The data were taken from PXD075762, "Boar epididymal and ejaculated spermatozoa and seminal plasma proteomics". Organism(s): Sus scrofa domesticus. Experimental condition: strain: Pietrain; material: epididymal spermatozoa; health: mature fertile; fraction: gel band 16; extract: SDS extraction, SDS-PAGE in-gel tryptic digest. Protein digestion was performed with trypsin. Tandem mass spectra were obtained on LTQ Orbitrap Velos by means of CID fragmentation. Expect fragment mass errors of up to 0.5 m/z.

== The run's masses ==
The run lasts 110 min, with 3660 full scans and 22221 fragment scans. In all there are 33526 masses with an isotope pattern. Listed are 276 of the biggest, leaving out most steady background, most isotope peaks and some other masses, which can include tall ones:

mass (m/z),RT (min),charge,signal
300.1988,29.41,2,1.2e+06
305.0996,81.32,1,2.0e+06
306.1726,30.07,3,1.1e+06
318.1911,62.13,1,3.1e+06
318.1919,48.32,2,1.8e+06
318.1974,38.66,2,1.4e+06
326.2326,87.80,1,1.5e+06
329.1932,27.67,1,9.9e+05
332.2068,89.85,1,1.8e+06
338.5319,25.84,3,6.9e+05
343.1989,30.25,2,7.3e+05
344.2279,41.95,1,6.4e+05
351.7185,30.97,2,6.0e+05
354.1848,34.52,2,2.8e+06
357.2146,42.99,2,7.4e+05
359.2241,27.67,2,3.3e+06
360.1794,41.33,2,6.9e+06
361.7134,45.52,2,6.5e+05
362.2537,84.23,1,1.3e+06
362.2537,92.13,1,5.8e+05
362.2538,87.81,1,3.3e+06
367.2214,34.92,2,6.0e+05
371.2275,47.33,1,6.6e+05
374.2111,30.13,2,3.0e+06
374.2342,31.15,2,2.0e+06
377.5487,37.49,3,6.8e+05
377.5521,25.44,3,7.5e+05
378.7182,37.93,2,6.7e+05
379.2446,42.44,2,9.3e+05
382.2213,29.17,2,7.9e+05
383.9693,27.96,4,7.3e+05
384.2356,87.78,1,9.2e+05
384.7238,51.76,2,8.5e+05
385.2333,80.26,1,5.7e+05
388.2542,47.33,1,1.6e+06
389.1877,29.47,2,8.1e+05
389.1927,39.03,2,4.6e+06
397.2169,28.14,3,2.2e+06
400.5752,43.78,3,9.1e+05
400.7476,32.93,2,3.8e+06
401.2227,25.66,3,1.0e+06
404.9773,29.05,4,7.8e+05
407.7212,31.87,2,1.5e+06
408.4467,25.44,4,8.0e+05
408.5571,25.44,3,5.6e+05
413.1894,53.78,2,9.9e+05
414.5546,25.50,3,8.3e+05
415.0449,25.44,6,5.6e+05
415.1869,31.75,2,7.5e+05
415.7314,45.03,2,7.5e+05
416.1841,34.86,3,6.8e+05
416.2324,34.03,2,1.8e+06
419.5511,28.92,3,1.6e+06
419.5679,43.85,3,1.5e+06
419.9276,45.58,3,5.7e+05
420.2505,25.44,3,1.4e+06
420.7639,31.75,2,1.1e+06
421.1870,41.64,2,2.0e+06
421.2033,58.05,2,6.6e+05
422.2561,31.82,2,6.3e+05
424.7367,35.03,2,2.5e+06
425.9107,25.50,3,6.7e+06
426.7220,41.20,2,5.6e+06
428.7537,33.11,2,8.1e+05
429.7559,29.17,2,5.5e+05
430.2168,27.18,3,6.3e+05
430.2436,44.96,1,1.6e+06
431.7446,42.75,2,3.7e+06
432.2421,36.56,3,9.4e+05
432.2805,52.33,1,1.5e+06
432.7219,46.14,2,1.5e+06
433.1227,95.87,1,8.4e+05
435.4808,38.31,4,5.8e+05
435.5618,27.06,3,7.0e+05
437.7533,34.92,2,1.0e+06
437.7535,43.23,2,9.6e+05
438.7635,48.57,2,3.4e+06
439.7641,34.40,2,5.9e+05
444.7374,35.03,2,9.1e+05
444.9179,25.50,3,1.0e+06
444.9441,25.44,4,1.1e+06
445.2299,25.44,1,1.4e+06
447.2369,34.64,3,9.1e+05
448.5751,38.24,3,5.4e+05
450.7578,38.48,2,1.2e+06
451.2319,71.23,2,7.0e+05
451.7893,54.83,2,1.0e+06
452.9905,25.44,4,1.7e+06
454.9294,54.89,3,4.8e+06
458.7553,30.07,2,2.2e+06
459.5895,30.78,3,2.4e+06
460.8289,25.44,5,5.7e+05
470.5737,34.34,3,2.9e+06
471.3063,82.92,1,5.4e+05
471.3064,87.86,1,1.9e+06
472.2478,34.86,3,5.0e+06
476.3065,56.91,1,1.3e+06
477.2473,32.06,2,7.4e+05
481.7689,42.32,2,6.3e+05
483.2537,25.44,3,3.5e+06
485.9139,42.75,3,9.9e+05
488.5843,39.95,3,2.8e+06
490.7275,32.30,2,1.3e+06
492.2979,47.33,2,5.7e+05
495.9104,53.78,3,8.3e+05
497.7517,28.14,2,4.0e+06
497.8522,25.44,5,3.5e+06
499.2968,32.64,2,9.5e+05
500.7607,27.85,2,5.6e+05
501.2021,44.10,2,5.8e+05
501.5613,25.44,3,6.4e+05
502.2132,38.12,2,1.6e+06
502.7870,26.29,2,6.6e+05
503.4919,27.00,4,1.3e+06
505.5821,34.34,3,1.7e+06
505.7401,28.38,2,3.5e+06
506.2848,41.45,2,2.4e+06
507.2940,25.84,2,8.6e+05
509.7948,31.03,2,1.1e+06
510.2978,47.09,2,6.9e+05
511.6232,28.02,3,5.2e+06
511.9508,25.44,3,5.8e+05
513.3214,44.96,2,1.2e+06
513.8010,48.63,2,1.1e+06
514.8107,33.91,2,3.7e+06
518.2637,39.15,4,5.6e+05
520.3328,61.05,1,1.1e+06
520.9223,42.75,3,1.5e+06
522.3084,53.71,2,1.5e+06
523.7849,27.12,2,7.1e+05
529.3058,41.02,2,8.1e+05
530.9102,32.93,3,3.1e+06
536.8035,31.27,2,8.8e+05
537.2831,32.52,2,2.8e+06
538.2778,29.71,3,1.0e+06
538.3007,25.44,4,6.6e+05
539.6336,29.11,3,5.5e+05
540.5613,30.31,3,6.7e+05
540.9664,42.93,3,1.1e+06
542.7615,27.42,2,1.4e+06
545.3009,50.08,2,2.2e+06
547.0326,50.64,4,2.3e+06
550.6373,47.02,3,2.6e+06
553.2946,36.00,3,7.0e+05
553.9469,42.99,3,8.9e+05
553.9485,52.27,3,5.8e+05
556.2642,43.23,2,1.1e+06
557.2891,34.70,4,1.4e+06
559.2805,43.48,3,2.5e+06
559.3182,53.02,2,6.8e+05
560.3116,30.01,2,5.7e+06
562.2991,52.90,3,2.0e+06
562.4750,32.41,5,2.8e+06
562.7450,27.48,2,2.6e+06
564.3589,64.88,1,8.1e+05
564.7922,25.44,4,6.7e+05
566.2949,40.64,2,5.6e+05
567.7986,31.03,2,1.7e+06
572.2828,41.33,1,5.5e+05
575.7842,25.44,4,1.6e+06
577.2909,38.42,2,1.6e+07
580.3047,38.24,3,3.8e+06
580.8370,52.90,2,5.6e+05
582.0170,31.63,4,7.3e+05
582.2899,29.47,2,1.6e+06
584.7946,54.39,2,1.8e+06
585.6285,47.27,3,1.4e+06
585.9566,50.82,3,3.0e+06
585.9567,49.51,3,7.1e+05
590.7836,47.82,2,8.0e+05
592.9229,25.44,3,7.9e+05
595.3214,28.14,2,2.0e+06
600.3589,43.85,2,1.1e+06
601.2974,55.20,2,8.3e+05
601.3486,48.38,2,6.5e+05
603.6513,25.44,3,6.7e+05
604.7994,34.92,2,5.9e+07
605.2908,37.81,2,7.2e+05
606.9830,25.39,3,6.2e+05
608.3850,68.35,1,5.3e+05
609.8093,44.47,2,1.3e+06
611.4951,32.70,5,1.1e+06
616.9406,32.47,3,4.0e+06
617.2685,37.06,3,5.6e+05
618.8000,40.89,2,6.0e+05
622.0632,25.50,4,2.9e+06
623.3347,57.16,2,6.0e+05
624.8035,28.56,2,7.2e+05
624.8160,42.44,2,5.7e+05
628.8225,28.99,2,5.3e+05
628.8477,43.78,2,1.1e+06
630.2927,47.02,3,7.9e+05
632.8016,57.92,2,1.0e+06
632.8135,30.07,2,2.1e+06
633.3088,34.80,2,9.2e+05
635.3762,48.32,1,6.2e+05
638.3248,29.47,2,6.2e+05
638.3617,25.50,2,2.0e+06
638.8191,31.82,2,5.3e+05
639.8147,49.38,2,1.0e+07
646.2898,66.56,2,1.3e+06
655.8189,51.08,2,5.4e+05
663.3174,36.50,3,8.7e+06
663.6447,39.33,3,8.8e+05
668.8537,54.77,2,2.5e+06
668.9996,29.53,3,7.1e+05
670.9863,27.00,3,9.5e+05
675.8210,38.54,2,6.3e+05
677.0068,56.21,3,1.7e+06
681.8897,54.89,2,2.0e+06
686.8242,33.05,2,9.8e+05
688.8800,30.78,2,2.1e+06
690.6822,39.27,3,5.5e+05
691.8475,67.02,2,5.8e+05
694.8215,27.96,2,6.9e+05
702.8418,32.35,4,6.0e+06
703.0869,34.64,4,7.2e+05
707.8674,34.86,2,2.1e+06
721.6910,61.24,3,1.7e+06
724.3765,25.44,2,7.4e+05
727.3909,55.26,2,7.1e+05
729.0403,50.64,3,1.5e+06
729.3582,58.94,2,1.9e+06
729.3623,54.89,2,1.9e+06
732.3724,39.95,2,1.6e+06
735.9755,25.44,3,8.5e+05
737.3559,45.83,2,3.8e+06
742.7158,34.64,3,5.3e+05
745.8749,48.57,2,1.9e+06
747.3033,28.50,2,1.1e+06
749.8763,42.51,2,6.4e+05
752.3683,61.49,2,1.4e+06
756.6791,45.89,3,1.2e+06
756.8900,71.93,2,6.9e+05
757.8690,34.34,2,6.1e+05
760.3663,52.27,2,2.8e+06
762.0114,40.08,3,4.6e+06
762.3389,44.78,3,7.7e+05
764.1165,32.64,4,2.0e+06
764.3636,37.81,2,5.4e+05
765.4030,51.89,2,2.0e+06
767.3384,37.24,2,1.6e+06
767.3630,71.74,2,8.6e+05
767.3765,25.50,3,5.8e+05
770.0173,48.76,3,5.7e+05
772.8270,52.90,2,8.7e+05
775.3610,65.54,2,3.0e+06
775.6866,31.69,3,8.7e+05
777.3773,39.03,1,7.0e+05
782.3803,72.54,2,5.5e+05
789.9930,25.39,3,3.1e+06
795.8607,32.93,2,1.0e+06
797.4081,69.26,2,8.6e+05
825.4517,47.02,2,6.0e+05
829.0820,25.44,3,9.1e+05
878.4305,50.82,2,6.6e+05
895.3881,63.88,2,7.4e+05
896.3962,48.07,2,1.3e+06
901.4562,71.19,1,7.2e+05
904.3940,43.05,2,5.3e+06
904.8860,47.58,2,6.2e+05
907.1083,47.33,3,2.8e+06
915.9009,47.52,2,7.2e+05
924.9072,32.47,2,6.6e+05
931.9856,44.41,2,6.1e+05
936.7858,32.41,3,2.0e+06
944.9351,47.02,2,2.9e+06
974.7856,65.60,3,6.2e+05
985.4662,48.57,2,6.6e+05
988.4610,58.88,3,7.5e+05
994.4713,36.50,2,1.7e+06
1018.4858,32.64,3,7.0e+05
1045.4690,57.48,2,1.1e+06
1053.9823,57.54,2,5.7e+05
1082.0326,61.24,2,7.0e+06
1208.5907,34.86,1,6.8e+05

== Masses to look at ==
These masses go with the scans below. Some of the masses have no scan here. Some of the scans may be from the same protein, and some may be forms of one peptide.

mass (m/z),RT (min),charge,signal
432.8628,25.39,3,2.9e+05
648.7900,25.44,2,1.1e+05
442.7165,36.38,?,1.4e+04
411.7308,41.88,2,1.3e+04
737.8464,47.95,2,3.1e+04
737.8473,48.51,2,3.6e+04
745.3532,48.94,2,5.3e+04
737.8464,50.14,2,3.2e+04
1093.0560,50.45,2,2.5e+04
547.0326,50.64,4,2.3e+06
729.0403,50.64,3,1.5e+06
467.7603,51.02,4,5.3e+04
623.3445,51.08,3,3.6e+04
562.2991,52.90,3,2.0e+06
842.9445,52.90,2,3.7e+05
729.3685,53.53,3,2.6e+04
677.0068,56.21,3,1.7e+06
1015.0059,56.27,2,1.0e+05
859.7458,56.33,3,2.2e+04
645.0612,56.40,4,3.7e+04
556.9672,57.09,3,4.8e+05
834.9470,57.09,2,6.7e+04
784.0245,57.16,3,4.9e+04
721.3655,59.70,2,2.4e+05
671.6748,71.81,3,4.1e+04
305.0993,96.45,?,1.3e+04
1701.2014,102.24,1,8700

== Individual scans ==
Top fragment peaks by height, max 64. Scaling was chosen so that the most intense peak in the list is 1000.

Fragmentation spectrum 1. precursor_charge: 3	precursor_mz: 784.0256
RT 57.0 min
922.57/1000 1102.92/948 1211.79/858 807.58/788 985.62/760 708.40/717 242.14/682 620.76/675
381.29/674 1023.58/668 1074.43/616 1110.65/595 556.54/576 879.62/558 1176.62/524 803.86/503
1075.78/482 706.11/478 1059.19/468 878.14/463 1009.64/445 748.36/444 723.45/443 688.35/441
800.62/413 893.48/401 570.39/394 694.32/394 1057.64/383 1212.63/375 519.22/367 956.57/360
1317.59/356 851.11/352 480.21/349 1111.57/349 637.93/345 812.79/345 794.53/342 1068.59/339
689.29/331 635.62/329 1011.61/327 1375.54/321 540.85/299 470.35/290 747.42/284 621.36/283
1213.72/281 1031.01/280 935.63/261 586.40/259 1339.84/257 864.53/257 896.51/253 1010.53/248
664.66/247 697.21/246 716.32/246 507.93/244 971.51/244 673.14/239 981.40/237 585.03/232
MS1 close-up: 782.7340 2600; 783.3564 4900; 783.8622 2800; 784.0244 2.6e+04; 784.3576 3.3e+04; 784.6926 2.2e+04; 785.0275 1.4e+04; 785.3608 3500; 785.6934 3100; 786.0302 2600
Top hit: DC(cam)GIM(ox)DGKM(ox)VTSTDVDIVFSK, firm
From: Tubulin polymerization promoting protein family member 2 (TPPP2, A0A8D0QLY7)
Matched peaks:
mz,ion
381.29,y3
480.21,y4
570.39,b10^2
620.76,b11^2
664.66,b12^2
708.40,y6 or b6
807.58,y7
879.62,y16^2 or b16^2
893.48,b8
922.57,y8
985.62,b18^2
1009.64,y18^2
1023.58,y9
1059.19,b19^2
1102.92,b20^2
1110.65,y10
1111.57,y10 iso1
1211.79,y11
1212.63,y11 iso1

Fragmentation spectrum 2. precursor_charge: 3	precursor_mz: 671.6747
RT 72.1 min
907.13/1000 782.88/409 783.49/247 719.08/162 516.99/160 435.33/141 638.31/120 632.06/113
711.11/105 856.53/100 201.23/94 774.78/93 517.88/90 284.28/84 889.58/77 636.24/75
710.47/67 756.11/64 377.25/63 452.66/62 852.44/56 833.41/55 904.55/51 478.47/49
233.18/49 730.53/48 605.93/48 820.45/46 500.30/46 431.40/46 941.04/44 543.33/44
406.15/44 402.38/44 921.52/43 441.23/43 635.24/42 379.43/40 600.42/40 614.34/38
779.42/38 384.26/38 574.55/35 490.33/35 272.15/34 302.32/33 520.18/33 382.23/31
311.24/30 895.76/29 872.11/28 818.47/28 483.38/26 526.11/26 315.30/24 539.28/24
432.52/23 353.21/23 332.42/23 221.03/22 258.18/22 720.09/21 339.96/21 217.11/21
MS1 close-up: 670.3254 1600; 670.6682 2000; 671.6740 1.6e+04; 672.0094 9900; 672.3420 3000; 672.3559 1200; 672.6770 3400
Top hit: TVTFQQFQEAMKELGQK, firm
From: Tubulin polymerization promoting protein family member 2 (TPPP2, A0A8D0QLY7)
Matched peaks:
mz,ion
201.23,b2
284.28,b3-18
638.31,y16^3
719.08,y12^2
782.88,y13^2
833.41,y7
852.44,b7
856.53,y14^2
904.55,y8
907.13,y15^2

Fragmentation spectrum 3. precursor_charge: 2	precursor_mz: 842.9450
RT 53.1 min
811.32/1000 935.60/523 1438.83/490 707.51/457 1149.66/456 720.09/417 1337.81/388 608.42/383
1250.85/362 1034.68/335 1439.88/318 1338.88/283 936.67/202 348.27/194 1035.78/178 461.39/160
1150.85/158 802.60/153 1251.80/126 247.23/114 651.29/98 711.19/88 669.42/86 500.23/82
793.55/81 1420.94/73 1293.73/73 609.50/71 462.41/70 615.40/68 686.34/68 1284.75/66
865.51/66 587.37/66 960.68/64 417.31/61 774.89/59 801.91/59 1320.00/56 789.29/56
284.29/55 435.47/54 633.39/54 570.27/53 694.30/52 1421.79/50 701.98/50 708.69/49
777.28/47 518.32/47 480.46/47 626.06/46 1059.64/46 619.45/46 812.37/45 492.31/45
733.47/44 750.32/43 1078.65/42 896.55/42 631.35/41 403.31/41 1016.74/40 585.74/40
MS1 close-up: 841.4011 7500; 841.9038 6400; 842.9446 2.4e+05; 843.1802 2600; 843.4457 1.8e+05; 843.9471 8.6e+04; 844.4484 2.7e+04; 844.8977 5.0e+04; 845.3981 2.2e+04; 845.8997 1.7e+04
Top hit: M(ox)VTSTDVDIVFSKVK, firm
From: Tubulin polymerization promoting protein family member 2 (TPPP2, A0A8D0QLY7)
Matched peaks:
mz,ion
247.23,b2
348.27,b3
417.31,b4-18
461.39,y4
518.32,b5-18
608.42,y5
609.50,y5 iso1
626.06,y11^2
633.39,b6-18
651.29,b6
669.42,y12^2
707.51,y6
708.69,y6 iso1
711.19,y13-18^2
720.09,y13^2
750.32,b7
802.60,y7-18
865.51,b8
935.60,y8
936.67,y8 iso1
1016.74,y9-18
1034.68,y9
1035.78,y9 iso1
1059.64,b10-18
1149.66,y10
1150.85,y10 iso1
1250.85,y11
1251.80,y11 iso1
1293.73,b12-18
1337.81,y12
1338.88,y12 iso1
1420.94,y13-18
1438.83,y13
1439.88,y13 iso1

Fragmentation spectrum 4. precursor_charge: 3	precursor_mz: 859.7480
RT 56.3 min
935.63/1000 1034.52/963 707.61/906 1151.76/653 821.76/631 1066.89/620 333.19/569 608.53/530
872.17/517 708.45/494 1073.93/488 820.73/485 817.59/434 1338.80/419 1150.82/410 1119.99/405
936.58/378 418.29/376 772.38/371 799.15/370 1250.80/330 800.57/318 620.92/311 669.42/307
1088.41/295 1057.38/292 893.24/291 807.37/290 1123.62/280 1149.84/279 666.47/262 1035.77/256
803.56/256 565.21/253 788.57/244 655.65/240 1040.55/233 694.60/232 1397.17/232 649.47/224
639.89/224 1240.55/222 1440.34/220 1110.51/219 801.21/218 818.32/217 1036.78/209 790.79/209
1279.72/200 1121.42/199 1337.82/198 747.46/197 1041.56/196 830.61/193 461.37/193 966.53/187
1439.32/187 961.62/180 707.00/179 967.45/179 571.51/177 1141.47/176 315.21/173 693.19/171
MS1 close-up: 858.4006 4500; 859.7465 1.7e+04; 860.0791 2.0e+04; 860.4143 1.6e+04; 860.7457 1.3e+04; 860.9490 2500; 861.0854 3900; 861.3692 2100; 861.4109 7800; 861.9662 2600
Compared with scan 1, the neutral mass is about 227.17 Da heavier. The peaks in common include that scan's b11^2. Shifted by that mass: scan 1's y3 to 608.53 (y5 here), y4 to 707.61 (y6 here), y8 to 1149.84 (y10 here), y9 to 1250.80 (y11 here), y10 to 1337.82 (y12 here).
Top hit: DC(cam)GIM(ox)DGKM(ox)VTSTDVDIVFSKVK, firm
From: Tubulin polymerization promoting protein family member 2 (TPPP2, A0A8D0QLY7)
Matched peaks:
mz,ion
315.21,b3-18
333.19,b3
461.37,y4
608.53,y5
620.92,b11^2
669.42,y12^2
707.61,y6
708.45,y6 iso1
772.38,b14^2
803.56,y7-17
820.73,y7
821.76,y22^3 or b15^2
935.63,y8
936.58,y8 iso1
1040.55,b9
1041.56,b9 iso1
1066.89,y19^2
1149.84,y10
1151.76,y21^2
1240.55,b11
1250.80,y11
1337.82,y12

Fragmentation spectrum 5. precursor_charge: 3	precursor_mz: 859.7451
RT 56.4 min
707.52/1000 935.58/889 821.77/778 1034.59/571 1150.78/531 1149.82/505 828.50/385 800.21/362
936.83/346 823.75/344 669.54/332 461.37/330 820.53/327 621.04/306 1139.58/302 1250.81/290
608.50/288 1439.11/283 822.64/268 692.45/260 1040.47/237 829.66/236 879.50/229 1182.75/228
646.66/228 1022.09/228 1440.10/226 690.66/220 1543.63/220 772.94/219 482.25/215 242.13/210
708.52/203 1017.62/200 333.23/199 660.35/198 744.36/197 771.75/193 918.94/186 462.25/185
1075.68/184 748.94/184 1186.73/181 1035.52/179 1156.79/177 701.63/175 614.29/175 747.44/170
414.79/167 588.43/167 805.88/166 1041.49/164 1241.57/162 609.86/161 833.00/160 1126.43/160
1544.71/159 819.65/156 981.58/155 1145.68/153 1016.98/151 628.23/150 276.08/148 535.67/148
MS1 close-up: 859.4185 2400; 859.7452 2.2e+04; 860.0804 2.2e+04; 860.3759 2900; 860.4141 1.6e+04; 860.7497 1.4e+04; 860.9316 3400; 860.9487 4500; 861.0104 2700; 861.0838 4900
The same precursor as scan 4 and at about the same time. Recurring here: scan 4's b11^2, y4, y5, y6, y7, y10, y11 and y12^2.
Top hit: DC(cam)GIM(ox)DGKM(ox)VTSTDVDIVFSKVK, firm
From: Tubulin polymerization promoting protein family member 2 (TPPP2, A0A8D0QLY7)
Matched peaks:
mz,ion
276.08,b2
333.23,b3
461.37,y4
608.50,y5
621.04,b11^2
669.54,y12^2
707.52,y6
708.52,y6 iso1
747.44,b7-18
820.53,y7
821.77,b15^2 or y22^3
879.50,b16^2
935.58,y8 or y17^2
1017.62,y9-17
1034.59,y9
1035.52,y9 iso1
1040.47,b9
1041.49,b9 iso1
1139.58,b10
1149.82,y10
1250.81,y11
1543.63,b14
1544.71,b14 iso1

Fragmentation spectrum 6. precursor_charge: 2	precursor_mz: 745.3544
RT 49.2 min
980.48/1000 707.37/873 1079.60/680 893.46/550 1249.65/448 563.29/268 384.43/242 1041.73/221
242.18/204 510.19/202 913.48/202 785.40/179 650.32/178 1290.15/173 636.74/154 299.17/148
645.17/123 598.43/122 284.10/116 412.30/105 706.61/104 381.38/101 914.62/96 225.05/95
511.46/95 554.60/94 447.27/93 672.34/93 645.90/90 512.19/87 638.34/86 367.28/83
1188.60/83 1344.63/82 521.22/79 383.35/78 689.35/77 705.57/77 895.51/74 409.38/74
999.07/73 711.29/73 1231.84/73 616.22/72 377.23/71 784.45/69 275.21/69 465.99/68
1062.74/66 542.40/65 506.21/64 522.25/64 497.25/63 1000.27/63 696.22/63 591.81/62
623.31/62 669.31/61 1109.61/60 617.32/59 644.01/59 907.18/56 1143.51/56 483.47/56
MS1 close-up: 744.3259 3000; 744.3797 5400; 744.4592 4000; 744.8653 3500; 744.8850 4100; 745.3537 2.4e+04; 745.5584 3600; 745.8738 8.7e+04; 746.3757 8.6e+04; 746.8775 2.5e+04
Top hit: TVTFQQFQEAM(diox)K, good
From: Tubulin polymerization promoting protein family member 2 (TPPP2, A0A8D0QLY7)
Matched peaks:
mz,ion
284.10,b3-18
381.38,y3
384.43,y6-18^2
510.19,y4
521.22,y8^2
638.34,y5
705.57,b6
785.40,y6
895.51,y7-18
913.48,y7
914.62,y7 iso1
980.48,b8
1041.73,y8
1109.61,b9
1188.60,y9

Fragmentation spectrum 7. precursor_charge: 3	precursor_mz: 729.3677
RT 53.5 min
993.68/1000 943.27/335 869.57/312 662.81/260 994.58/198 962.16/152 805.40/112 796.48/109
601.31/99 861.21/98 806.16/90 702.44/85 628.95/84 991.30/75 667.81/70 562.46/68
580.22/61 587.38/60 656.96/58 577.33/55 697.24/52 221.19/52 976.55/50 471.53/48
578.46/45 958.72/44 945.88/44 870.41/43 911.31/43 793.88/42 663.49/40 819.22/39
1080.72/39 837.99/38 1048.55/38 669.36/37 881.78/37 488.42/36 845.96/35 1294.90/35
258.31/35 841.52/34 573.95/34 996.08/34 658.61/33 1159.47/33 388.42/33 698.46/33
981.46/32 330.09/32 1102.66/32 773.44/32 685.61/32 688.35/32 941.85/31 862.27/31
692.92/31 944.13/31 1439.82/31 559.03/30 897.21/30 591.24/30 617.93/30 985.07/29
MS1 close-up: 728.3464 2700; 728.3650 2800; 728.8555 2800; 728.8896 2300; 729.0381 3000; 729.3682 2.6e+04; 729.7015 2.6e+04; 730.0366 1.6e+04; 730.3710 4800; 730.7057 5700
Compared with scan 2, this peptide measures about 173.08 Da heavier. Moved by the same mass, divided by the ion's charge: scan 2's y12^2 to 805.40 (y13^2 here), y13^2 to 869.57 (y14^2 here), y14^2 to 943.27 (y15^2 here), y15^2 to 993.68 (y16^2 here).
Top hit: TVTFQQFQ(deam)EAM(ox)KELGQKR, fair / TVTFQQ(deam)FQEAM(ox)KELGQKR, speculative
Too few site-determining ions to place the modification firmly.
From: Tubulin polymerization promoting protein family member 2 (TPPP2, A0A8D0QLY7)
Matched peaks for the leading candidate:
mz,ion
488.42,y4
577.33,b5
591.24,b10^2
601.31,y5
628.95,y15^3
662.81,y16^3
667.81,y11^2
688.35,b6-17
796.48,y13-18^2
805.40,y13^2
869.57,y14^2
943.27,y15^2
981.46,b8
993.68,y16^2

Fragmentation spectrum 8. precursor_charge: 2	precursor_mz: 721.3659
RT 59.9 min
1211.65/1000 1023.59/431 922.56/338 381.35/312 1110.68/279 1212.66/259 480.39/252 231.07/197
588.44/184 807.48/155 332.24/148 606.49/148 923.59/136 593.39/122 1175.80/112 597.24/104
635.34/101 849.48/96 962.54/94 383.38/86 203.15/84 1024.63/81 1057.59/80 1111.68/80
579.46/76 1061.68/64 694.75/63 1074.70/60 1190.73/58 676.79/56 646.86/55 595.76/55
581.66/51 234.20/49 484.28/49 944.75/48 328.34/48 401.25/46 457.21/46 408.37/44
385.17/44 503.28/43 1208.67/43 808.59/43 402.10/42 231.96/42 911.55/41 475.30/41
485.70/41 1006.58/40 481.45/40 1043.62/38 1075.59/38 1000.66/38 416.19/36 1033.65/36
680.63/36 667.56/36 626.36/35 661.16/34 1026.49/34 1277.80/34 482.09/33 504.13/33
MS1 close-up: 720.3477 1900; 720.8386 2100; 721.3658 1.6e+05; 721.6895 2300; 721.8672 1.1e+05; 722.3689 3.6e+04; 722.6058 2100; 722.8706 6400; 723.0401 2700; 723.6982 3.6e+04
Against scan 1, the neutral mass is about 908.34 Da lighter. Shared peaks include scan 1's y3, y4, y7, y8, y9, y10 and y11.
Top hit: MVTSTDVDIVFSK, firm
From: Tubulin polymerization promoting protein family member 2 (TPPP2, A0A8D0QLY7)
Matched peaks:
mz,ion
203.15,a2
231.07,b2
234.20,y2
332.24,b3
381.35,y3
401.25,b4-18
480.39,y4
481.45,y4 iso1
593.39,y5
606.49,y11^2
635.34,b6
807.48,y7
808.59,y7 iso1
849.48,b8
922.56,y8
923.59,y8 iso1
962.54,b9
1006.58,y9-17
1023.59,y9
1024.63,y9 iso1
1033.65,a10
1043.62,b10-18
1061.68,b10
1110.68,y10
1111.68,y10 iso1
1190.73,b11-18
1208.67,b11
1211.65,y11
1212.66,y11 iso1
1277.80,b12-18

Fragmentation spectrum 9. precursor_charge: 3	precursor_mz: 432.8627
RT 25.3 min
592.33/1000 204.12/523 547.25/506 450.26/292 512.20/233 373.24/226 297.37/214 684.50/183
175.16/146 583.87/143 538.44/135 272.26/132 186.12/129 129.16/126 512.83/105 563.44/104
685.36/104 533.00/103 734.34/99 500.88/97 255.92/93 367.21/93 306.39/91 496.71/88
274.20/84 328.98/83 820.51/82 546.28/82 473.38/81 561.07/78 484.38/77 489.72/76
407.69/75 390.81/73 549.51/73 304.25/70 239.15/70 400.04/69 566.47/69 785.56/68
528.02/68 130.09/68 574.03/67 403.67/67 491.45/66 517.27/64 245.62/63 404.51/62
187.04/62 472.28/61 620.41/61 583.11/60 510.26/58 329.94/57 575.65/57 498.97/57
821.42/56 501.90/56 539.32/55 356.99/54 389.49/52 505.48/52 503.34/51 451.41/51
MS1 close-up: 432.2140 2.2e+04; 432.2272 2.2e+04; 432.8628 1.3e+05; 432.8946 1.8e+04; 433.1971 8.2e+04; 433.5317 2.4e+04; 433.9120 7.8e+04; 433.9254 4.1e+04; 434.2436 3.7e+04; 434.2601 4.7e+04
Top hit: LC(cam)KDC(cam)GIMDGK, firm
From: Tubulin polymerization promoting protein family member 2 (TPPP2, A0A8D0QLY7)
Matched peaks:
mz,ion
129.16,y1-18
186.12,y2-18
204.12,y2
274.20,b2
390.81,y7^2
450.26,y4
451.41,y4 iso1
489.72,b8^2
512.20,y9^2
517.27,b4
538.44,b9-18^2
546.28,y5-17
547.25,b9^2
563.44,y5
592.33,y10^2
620.41,y6
734.34,b6

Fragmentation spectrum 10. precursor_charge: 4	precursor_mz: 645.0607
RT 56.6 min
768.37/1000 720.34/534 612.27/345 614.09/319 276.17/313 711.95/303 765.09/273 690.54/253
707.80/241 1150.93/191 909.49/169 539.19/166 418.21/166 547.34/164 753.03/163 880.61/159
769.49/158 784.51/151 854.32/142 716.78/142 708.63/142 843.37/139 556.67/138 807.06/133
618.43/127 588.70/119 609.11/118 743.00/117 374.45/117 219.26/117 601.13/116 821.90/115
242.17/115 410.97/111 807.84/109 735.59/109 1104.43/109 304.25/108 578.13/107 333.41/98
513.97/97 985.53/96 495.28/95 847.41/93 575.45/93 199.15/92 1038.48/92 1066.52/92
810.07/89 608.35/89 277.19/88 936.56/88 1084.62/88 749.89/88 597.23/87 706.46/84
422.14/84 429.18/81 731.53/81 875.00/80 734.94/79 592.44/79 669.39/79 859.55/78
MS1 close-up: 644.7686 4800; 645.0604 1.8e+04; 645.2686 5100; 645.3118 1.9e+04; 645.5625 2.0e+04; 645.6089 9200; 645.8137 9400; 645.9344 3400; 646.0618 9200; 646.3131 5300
The same neutral mass as scan 5, at another charge and at about the same time. Recurring here: scan 5's b2, y5 and y12^2.
Top hit: DC(cam)GIM(ox)DGKM(ox)VTSTDVDIVFSKVK, firm
From: Tubulin polymerization promoting protein family member 2 (TPPP2, A0A8D0QLY7)
Matched peaks:
mz,ion
276.17,b2
374.45,y3
410.97,y7^2
575.45,y10^2 or b5-18
608.35,y5
669.39,y12^2
720.34,y13^2
768.37,y21^3
843.37,y15^2
985.53,b18^2
1066.52,y19^2

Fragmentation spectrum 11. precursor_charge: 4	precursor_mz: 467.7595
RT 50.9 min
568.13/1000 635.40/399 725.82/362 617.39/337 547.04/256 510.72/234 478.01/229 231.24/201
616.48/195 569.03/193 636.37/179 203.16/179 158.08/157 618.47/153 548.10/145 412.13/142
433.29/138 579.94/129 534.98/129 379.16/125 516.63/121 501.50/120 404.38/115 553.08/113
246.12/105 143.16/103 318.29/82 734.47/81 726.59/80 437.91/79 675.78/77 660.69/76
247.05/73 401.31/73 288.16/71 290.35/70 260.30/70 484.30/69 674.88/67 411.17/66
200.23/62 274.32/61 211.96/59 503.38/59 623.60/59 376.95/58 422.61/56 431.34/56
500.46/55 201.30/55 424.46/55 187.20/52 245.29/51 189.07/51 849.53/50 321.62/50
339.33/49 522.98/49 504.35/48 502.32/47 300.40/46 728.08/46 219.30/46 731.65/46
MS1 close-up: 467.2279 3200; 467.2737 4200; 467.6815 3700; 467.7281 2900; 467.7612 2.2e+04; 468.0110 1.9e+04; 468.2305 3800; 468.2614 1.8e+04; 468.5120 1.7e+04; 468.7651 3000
Compared with scan 8, this peptide measures about 426.29 Da heavier. Shared peaks include scan 8's b2, b6 and b8.
Top hit: MVTSTDVDIVFSKVKAK, firm
From: Tubulin polymerization promoting protein family member 2 (TPPP2, A0A8D0QLY7)
Matched peaks:
mz,ion
203.16,a2
231.24,b2
318.29,b6^2
379.16,y10^3
404.38,y7^2
412.13,y11^3
501.50,y9-18^2
510.72,y9^2
547.04,y15^3
568.13,y10^2
579.94,y16^3
617.39,y11^2
635.40,b6
636.37,b6 iso1
674.88,y12^2
725.82,y13^2
734.47,b7
849.53,b8

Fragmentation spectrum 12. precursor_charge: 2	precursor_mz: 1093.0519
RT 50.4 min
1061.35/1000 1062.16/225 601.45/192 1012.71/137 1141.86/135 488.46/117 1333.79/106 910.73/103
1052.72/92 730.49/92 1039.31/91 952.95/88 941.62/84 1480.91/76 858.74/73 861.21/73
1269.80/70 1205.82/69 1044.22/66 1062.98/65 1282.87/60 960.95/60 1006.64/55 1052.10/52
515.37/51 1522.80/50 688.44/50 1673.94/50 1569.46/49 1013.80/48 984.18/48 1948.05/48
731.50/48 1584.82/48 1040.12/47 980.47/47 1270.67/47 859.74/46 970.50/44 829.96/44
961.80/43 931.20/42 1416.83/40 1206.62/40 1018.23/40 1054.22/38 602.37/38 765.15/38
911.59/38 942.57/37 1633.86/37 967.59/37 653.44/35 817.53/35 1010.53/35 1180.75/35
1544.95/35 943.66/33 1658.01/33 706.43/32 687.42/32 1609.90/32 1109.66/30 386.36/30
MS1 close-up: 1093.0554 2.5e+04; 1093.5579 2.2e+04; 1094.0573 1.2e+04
Compared with scan 6, the neutral mass is about 695.39 Da heavier. The peaks in common include scan 6's b8 and b9. Moved by the same mass: scan 6's y4 to 1205.82 (y10 here), y5 to 1333.79 (y11 here), y6 to 1480.91 (y12 here).
Top hit: TVTFQQFQEAM(ox)KELGQKR, firm
From: Tubulin polymerization promoting protein family member 2 (TPPP2, A0A8D0QLY7)
Matched peaks:
mz,ion
488.46,y4
601.45,y5
602.37,y5 iso1
687.42,b6-18
688.44,b6-17
730.49,y6
731.50,y6 iso1
858.74,y7
859.74,y7 iso1
980.47,b8
1109.66,b9
1180.75,b10
1205.82,y10
1206.62,y10 iso1
1333.79,y11
1480.91,y12
1584.82,b13

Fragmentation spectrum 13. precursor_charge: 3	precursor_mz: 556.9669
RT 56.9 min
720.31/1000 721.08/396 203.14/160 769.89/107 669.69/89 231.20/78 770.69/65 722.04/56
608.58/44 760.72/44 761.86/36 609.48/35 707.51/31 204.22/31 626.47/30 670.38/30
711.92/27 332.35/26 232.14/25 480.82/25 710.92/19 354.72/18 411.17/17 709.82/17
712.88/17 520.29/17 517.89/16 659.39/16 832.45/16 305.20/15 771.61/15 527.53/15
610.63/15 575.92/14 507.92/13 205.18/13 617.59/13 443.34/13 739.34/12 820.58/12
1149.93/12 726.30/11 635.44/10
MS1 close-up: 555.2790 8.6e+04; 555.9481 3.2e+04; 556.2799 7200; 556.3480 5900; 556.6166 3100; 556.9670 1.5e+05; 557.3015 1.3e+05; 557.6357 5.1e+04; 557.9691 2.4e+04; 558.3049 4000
Relative to scan 3, this peptide measures about 16.00 Da lighter. Recurring here: that scan's y5, y6, y12^2 and y13^2. Moved by the same mass: that scan's b2 to 231.20, b3 to 332.35.
Top hit: MVTSTDVDIVFSKVK, firm
From: Tubulin polymerization promoting protein family member 2 (TPPP2, A0A8D0QLY7)
Matched peaks:
mz,ion
203.14,a2
231.20,b2
332.35,b3
608.58,y5
669.69,y12^2
707.51,y6
720.31,y13^2
760.72,y14-18^2
769.89,y14^2

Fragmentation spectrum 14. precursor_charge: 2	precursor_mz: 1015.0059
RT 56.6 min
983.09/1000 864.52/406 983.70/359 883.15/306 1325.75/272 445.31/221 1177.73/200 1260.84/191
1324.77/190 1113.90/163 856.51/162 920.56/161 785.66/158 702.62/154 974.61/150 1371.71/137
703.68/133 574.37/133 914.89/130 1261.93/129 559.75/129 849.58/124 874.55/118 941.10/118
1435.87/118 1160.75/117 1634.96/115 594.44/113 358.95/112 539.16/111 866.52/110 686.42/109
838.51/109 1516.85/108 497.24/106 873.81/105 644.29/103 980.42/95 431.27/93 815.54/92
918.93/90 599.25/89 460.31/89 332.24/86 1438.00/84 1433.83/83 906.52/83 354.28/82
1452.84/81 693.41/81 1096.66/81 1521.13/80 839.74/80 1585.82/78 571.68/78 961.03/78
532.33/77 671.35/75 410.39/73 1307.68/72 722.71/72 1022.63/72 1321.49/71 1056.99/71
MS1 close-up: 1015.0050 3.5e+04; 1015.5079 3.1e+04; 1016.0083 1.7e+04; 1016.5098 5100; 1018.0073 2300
Against scan 2, the neutral mass is about 15.99 Da heavier. Shifted by that mass, divided by the ion's charge: scan 2's y7 to 849.58, y8 to 920.56, y14^2 to 864.52.
Top hit: TVTFQQFQEAM(ox)KELGQK, firm
From: Tubulin polymerization promoting protein family member 2 (TPPP2, A0A8D0QLY7)
Matched peaks:
mz,ion
332.24,y3
431.27,b4-18
445.31,y4
574.37,y5
702.62,y6
849.58,y7
864.52,y14^2
920.56,y8
1177.73,y10
1307.68,y11-17
1324.77,y11
1452.84,y12

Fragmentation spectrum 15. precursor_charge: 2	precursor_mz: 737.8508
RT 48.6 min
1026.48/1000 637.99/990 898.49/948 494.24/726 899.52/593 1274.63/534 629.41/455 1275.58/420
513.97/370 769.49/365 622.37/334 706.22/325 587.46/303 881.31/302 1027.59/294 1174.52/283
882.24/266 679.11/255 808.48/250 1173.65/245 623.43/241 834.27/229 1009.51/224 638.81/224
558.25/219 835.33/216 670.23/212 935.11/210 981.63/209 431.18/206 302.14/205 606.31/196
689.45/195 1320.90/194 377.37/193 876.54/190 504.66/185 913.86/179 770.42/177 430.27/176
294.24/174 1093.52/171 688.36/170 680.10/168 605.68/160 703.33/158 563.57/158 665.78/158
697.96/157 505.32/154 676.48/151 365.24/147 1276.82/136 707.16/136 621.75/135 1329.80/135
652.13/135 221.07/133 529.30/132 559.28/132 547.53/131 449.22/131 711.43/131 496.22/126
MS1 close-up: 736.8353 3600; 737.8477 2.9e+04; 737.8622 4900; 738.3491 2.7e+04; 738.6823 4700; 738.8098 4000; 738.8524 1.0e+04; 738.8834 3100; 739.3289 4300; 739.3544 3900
Compared with scan 6, the neutral mass is about 15.01 Da lighter. Shifted by that mass, divided by the ion's charge: that scan's y7 to 898.49, y8 to 1026.48, y8^2 to 513.97, y9 to 1173.65.
Top hit: TVTFQQ(deam)FQEAM(ox)K, good / TVTFQQFQ(deam)EAM(ox)K, speculative
Too few site-determining ions to place the modification firmly.
From: Tubulin polymerization promoting protein family member 2 (TPPP2, A0A8D0QLY7)
Matched peaks for the leading candidate:
mz,ion
294.24,y2
302.14,b3
365.24,y3
449.22,b4
494.24,y4
513.97,y8^2
587.46,y9^2
622.37,y5
637.99,y10^2
688.36,b6-18
689.45,b6-17
769.49,y6
770.42,y6 iso1
898.49,y7
899.52,y7 iso1
981.63,b8
1009.51,y8-17
1026.48,y8
1027.59,y8 iso1
1093.52,b9-17
1173.65,y9
1274.63,y10
1275.58,y10 iso1

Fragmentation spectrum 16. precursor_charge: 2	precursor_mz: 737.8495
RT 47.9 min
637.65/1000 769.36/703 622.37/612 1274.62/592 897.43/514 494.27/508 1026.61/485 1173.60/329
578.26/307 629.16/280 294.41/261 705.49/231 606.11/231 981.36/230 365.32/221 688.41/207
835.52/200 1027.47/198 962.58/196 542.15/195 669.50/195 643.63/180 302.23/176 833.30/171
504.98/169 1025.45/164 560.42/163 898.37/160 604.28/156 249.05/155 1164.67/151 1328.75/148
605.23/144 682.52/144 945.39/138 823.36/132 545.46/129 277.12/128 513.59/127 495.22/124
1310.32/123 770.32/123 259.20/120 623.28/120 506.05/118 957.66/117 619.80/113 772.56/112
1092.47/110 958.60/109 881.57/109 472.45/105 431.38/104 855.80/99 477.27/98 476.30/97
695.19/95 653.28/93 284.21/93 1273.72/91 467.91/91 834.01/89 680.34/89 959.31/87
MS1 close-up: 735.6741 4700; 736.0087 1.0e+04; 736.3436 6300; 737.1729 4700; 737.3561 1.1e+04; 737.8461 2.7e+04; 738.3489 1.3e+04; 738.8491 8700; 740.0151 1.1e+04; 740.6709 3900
Same precursor as scan 15. A modification may sit on another residue here, which would move the fragments between the two sites. Shared peaks include that scan's y3, y4, y5, y6, y8, y9, y10 and y10^2.
Top hit: TVTFQ(deam)QFQEAM(ox)K, fair / TVTFQQFQ(deam)EAM(ox)K, speculative / TVTFQQ(deam)FQEAM(ox)K, speculative
Too few site-determining ions to place the modification firmly.
From: Tubulin polymerization promoting protein family member 2 (TPPP2, A0A8D0QLY7)
Matched peaks for the leading candidate:
mz,ion
277.12,y2-17
284.21,b3-18
302.23,b3
365.32,y3
476.30,y4-18
477.27,y4-17
494.27,y4
495.22,y4 iso1
578.26,b5
604.28,y5-18
622.37,y5
623.28,y5 iso1
637.65,y10^2
688.41,b6-18
769.36,y6
770.32,y6 iso1
835.52,b7-18
897.43,y7
898.37,y7 iso1
1026.61,y8
1027.47,y8 iso1
1092.47,b9-18
1173.60,y9
1274.62,y10
1328.75,b11

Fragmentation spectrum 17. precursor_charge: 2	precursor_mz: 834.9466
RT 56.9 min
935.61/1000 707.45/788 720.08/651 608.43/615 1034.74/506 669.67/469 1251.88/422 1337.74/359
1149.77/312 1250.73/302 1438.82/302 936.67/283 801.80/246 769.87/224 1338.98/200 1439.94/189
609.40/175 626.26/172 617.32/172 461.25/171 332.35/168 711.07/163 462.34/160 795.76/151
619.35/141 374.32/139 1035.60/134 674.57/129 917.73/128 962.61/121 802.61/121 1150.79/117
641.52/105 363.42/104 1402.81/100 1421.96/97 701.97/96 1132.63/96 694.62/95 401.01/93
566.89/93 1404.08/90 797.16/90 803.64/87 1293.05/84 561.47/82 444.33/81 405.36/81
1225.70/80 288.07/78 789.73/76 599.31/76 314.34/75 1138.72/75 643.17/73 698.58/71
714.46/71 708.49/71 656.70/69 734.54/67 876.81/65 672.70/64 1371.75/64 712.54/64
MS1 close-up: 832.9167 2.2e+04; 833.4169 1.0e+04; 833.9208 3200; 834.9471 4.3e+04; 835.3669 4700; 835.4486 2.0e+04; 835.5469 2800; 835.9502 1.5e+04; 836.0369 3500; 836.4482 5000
The same neutral mass as scan 13, at another charge and at about the same time. Recurring here: that scan's b3, y5, y6, y12^2 and y13^2.
Top hit: MVTSTDVDIVFSKVK, firm
From: Tubulin polymerization promoting protein family member 2 (TPPP2, A0A8D0QLY7)
Matched peaks:
mz,ion
314.34,b3-18
332.35,b3
374.32,y3
444.33,y4-17
461.25,y4
608.43,y5
609.40,y5 iso1
617.32,b6-18
669.67,y12^2
707.45,y6
708.49,y6 iso1
711.07,y13-18^2
712.54,b13^2
720.08,y13^2
734.54,b7
935.61,y8
936.67,y8 iso1
962.61,b9
1034.74,y9
1035.60,y9 iso1
1132.63,y10-17
1149.77,y10
1150.79,y10 iso1
1250.73,y11
1337.74,y12
1438.82,y13
1439.94,y13 iso1

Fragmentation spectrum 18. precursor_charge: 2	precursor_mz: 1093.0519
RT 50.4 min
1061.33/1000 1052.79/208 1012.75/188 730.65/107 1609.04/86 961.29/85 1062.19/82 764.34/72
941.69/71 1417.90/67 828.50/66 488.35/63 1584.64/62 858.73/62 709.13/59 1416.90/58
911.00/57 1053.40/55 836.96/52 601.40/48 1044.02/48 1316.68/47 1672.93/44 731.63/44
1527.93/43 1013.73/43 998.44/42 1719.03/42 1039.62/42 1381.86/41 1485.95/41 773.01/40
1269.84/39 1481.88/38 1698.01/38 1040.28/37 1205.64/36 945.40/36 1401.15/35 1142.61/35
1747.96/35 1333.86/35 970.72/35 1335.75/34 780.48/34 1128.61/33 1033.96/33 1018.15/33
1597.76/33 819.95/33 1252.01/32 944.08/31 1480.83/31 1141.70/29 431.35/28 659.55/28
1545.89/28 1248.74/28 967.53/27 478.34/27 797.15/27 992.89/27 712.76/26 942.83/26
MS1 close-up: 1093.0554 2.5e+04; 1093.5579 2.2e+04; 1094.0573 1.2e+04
Same precursor as scan 12 and at about the same time. The peaks in common include that scan's y4, y5, y6, y7, y10, y11 and y12.
Top hit: TVTFQQFQEAM(ox)KELGQKR, firm
From: Tubulin polymerization promoting protein family member 2 (TPPP2, A0A8D0QLY7)
Matched peaks:
mz,ion
488.35,y4
601.40,y5
730.65,y6
731.63,y6 iso1
858.73,y7
1205.64,y10
1316.68,y11-17
1333.86,y11
1480.83,y12
1609.04,y13
1698.01,b14
1719.03,y14-18

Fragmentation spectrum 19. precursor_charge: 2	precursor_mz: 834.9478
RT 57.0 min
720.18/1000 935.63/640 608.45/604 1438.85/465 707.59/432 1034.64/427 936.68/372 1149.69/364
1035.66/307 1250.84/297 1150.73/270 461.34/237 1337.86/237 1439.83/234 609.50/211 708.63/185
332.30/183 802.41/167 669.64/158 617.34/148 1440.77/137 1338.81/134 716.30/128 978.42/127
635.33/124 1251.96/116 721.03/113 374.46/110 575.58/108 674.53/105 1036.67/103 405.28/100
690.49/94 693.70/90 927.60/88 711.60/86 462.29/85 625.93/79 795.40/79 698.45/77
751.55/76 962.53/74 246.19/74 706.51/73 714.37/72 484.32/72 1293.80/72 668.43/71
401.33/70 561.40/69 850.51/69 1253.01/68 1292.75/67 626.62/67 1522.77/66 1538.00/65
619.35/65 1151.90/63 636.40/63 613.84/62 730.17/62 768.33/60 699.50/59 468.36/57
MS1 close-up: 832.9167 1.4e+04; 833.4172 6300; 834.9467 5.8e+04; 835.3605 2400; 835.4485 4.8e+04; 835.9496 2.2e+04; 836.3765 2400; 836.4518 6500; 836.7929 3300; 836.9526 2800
Same neutral mass as scan 13, in a different charge state and at about the same time. Recurring here: that scan's b3, y5, y6, y12^2 and y13^2.
Top hit: MVTSTDVDIVFSKVK, firm
From: Tubulin polymerization promoting protein family member 2 (TPPP2, A0A8D0QLY7)
Matched peaks:
mz,ion
246.19,y2
332.30,b3
374.46,y3
401.33,b4-18
461.34,y4
462.29,y4 iso1
468.36,y8^2
575.58,y10^2
608.45,y5
609.50,y5 iso1
617.34,b6-18
625.93,y11^2
635.33,b6
636.40,b6 iso1
669.64,y12^2
690.49,y6-17
707.59,y6
708.63,y6 iso1
716.30,b7-18
720.18,y13^2
935.63,y8
936.68,y8 iso1
962.53,b9
1034.64,y9
1035.66,y9 iso1
1149.69,y10
1150.73,y10 iso1
1250.84,y11
1251.96,y11 iso1
1337.86,y12
1338.81,y12 iso1
1438.85,y13
1439.83,y13 iso1
1522.77,b14
1538.00,y14

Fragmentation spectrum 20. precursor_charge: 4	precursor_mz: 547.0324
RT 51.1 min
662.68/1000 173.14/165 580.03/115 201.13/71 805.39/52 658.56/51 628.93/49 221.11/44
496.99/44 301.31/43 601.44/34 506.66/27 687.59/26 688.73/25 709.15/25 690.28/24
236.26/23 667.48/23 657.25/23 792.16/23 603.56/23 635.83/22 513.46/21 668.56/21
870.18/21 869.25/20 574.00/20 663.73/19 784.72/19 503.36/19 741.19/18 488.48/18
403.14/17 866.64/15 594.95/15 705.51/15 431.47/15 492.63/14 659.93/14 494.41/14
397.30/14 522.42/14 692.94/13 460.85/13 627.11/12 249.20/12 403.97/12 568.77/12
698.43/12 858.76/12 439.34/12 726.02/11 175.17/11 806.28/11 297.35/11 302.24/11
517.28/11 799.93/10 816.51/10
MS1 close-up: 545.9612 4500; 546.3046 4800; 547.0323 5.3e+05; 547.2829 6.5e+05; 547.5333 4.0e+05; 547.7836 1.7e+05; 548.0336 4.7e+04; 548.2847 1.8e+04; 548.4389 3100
Top hit: TVTFQQFQEAM(ox)KELGQKR, firm
From: Tubulin polymerization promoting protein family member 2 (TPPP2, A0A8D0QLY7)
Matched peaks:
mz,ion
173.14,a2
201.13,b2
301.31,y5^2
580.03,y14^3
601.44,y5
603.56,y10^2
662.68,y16^3
667.48,y11^2

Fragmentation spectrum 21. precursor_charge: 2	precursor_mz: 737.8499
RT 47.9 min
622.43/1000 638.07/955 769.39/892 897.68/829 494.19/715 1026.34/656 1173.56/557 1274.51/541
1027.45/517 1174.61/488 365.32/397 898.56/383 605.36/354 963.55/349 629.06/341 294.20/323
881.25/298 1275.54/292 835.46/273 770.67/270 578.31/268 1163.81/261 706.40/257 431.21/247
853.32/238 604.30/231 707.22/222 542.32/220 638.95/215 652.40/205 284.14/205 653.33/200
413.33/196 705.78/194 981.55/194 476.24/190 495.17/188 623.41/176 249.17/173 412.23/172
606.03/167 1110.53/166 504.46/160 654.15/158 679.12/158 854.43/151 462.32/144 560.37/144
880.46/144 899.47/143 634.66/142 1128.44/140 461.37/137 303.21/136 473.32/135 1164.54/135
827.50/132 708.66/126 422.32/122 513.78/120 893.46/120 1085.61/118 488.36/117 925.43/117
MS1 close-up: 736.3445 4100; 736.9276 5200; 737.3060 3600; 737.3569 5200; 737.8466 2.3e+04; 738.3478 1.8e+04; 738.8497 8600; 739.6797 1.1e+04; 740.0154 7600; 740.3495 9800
Same precursor as scan 15. A modification may sit on another residue here, which would move the fragments between the two sites. The peaks in common include scan 15's y4, y5, y6, y8, y8^2, y9, y10 and y10^2.
Top hit: TVTFQ(deam)QFQEAM(ox)K, good / TVTFQQ(deam)FQEAM(ox)K, speculative
Too few site-determining ions to place the modification firmly.
From: Tubulin polymerization promoting protein family member 2 (TPPP2, A0A8D0QLY7)
Matched peaks for the leading candidate:
mz,ion
284.14,b3-18
294.20,y2
365.32,y3
431.21,b4-18
476.24,y4-18
494.19,y4
495.17,y4 iso1
513.78,y8^2
560.37,b5-18
578.31,b5
604.30,y5-18
622.43,y5
623.41,y5 iso1
638.07,y10^2
706.40,b6
769.39,y6
835.46,b7-18
853.32,b7
854.43,b7 iso1
880.46,y7-17
897.68,y7
898.56,y7 iso1
963.55,b8-18
981.55,b8
1026.34,y8
1027.45,y8 iso1
1110.53,b9
1164.54,b10-17
1173.56,y9
1174.61,y9 iso1
1274.51,y10
1275.54,y10 iso1

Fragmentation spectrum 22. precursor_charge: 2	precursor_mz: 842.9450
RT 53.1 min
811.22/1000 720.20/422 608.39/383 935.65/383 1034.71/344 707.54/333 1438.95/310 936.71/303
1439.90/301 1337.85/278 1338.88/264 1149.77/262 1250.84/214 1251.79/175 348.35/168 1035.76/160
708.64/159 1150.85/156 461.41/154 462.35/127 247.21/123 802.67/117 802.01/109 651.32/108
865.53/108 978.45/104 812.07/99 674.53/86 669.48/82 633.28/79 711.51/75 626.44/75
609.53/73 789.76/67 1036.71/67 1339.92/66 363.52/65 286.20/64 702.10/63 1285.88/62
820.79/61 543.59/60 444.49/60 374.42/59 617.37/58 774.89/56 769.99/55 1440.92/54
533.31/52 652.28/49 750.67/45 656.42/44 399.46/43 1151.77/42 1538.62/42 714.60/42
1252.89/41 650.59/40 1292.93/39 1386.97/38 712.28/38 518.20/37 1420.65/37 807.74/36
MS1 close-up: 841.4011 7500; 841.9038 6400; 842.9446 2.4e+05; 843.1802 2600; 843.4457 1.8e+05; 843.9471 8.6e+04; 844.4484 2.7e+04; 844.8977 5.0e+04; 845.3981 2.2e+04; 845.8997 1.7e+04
The same precursor as scan 3 and at about the same time. Recurring here: scan 3's y8, y9, y10, y11, y12, y12^2, y13 and y13^2.
Top hit: M(ox)VTSTDVDIVFSKVK, firm
From: Tubulin polymerization promoting protein family member 2 (TPPP2, A0A8D0QLY7)
Matched peaks:
mz,ion
247.21,b2
348.35,b3
374.42,y3
444.49,y4-17
461.41,y4
608.39,y5
609.53,y5 iso1
633.28,b6-18
651.32,b6
652.28,b6 iso1
669.48,y12^2
707.54,y6
708.64,y6 iso1
720.20,y13^2
802.67,y7-18
865.53,b8
935.65,y8
978.45,b9
1034.71,y9
1035.76,y9 iso1
1149.77,y10
1150.85,y10 iso1
1250.84,y11
1251.79,y11 iso1
1337.85,y12
1338.88,y12 iso1
1438.95,y13

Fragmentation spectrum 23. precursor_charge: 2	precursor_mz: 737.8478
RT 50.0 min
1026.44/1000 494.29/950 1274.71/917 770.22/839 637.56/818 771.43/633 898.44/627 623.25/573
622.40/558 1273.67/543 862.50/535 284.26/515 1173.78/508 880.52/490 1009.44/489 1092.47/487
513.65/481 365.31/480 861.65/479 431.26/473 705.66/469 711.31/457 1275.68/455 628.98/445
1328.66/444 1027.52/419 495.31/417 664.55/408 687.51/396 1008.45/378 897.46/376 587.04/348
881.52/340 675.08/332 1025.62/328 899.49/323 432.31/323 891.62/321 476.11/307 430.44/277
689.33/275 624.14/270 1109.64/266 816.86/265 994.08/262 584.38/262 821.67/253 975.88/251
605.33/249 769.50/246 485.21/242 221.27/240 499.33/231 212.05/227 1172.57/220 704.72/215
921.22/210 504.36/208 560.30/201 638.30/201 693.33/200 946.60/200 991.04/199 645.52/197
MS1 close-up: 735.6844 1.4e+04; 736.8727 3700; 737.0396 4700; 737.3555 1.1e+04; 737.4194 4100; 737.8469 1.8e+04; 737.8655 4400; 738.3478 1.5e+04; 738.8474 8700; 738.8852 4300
Same precursor as scan 21, but 2 min later. A modification may sit on another residue here, which would move the fragments between the two sites. Recurring here: scan 21's y3, y4, y8, y9 and y10.
Top hit: TVTFQQFQ(deam)EAM(ox)K, fair / TVTFQQ(deam)FQEAM(ox)K, speculative / TVTFQ(deam)QFQEAM(ox)K, speculative
Too few site-determining ions to place the modification firmly.
From: Tubulin polymerization promoting protein family member 2 (TPPP2, A0A8D0QLY7)
Matched peaks for the leading candidate:
mz,ion
284.26,b3-18
365.31,y3
431.26,b4-18
494.29,y4
495.31,y4 iso1
560.30,b5-17
605.33,y5-18
623.25,y5
624.14,y5 iso1
687.51,y11^2 or b6-18
770.22,y6
898.44,y7
899.49,y7 iso1
1026.44,y8
1027.52,y8 iso1
1173.78,y9
1274.71,y10
1275.68,y10 iso1
1328.66,b11

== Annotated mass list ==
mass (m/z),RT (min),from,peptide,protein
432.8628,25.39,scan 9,LC(cam)KDC(cam)GIMDGK,TPPP2
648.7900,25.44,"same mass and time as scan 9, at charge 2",LC(cam)KDC(cam)GIMDGK,TPPP2
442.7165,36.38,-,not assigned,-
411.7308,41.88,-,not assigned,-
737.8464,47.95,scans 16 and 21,TVTFQ(deam)QFQEAM(ox)K (site uncertain),TPPP2
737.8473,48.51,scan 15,TVTFQQ(deam)FQEAM(ox)K (site uncertain),TPPP2
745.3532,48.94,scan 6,TVTFQQFQEAM(diox)K,TPPP2
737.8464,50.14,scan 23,TVTFQQFQ(deam)EAM(ox)K (site uncertain),TPPP2
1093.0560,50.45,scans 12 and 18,TVTFQQFQEAM(ox)KELGQKR,TPPP2
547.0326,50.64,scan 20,TVTFQQFQEAM(ox)KELGQKR,TPPP2
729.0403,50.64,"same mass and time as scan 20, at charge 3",TVTFQQFQEAM(ox)KELGQKR,TPPP2
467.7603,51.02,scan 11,MVTSTDVDIVFSKVKAK,TPPP2
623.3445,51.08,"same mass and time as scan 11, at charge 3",MVTSTDVDIVFSKVKAK,TPPP2
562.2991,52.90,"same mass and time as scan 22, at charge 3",M(ox)VTSTDVDIVFSKVK,TPPP2
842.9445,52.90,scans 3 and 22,M(ox)VTSTDVDIVFSKVK,TPPP2
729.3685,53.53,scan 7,TVTFQQFQ(deam)EAM(ox)KELGQKR (site uncertain),TPPP2
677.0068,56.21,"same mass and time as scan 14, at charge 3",TVTFQQFQEAM(ox)KELGQK,TPPP2
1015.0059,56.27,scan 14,TVTFQQFQEAM(ox)KELGQK,TPPP2
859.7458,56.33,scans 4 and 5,DC(cam)GIM(ox)DGKM(ox)VTSTDVDIVFSKVK,TPPP2
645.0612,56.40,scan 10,DC(cam)GIM(ox)DGKM(ox)VTSTDVDIVFSKVK,TPPP2
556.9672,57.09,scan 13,MVTSTDVDIVFSKVK,TPPP2
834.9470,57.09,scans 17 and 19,MVTSTDVDIVFSKVK,TPPP2
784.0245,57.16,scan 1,DC(cam)GIM(ox)DGKM(ox)VTSTDVDIVFSK,TPPP2
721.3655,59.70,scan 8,MVTSTDVDIVFSK,TPPP2
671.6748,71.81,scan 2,TVTFQQFQEAMKELGQK,TPPP2
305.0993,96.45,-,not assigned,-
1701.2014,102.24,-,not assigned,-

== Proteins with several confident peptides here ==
- Scans 1, 2, 3, 4, 5, 6, 7, 8, 9, 10, 11, 12, 13, 14, 15, 16, 17, 18, 19, 20, 21, 22 and 23: 9 peptides of Tubulin polymerization promoting protein family member 2 (TPPP2, A0A8D0QLY7). These scans cover residues 33-60 and 64-81 of its 171 residues.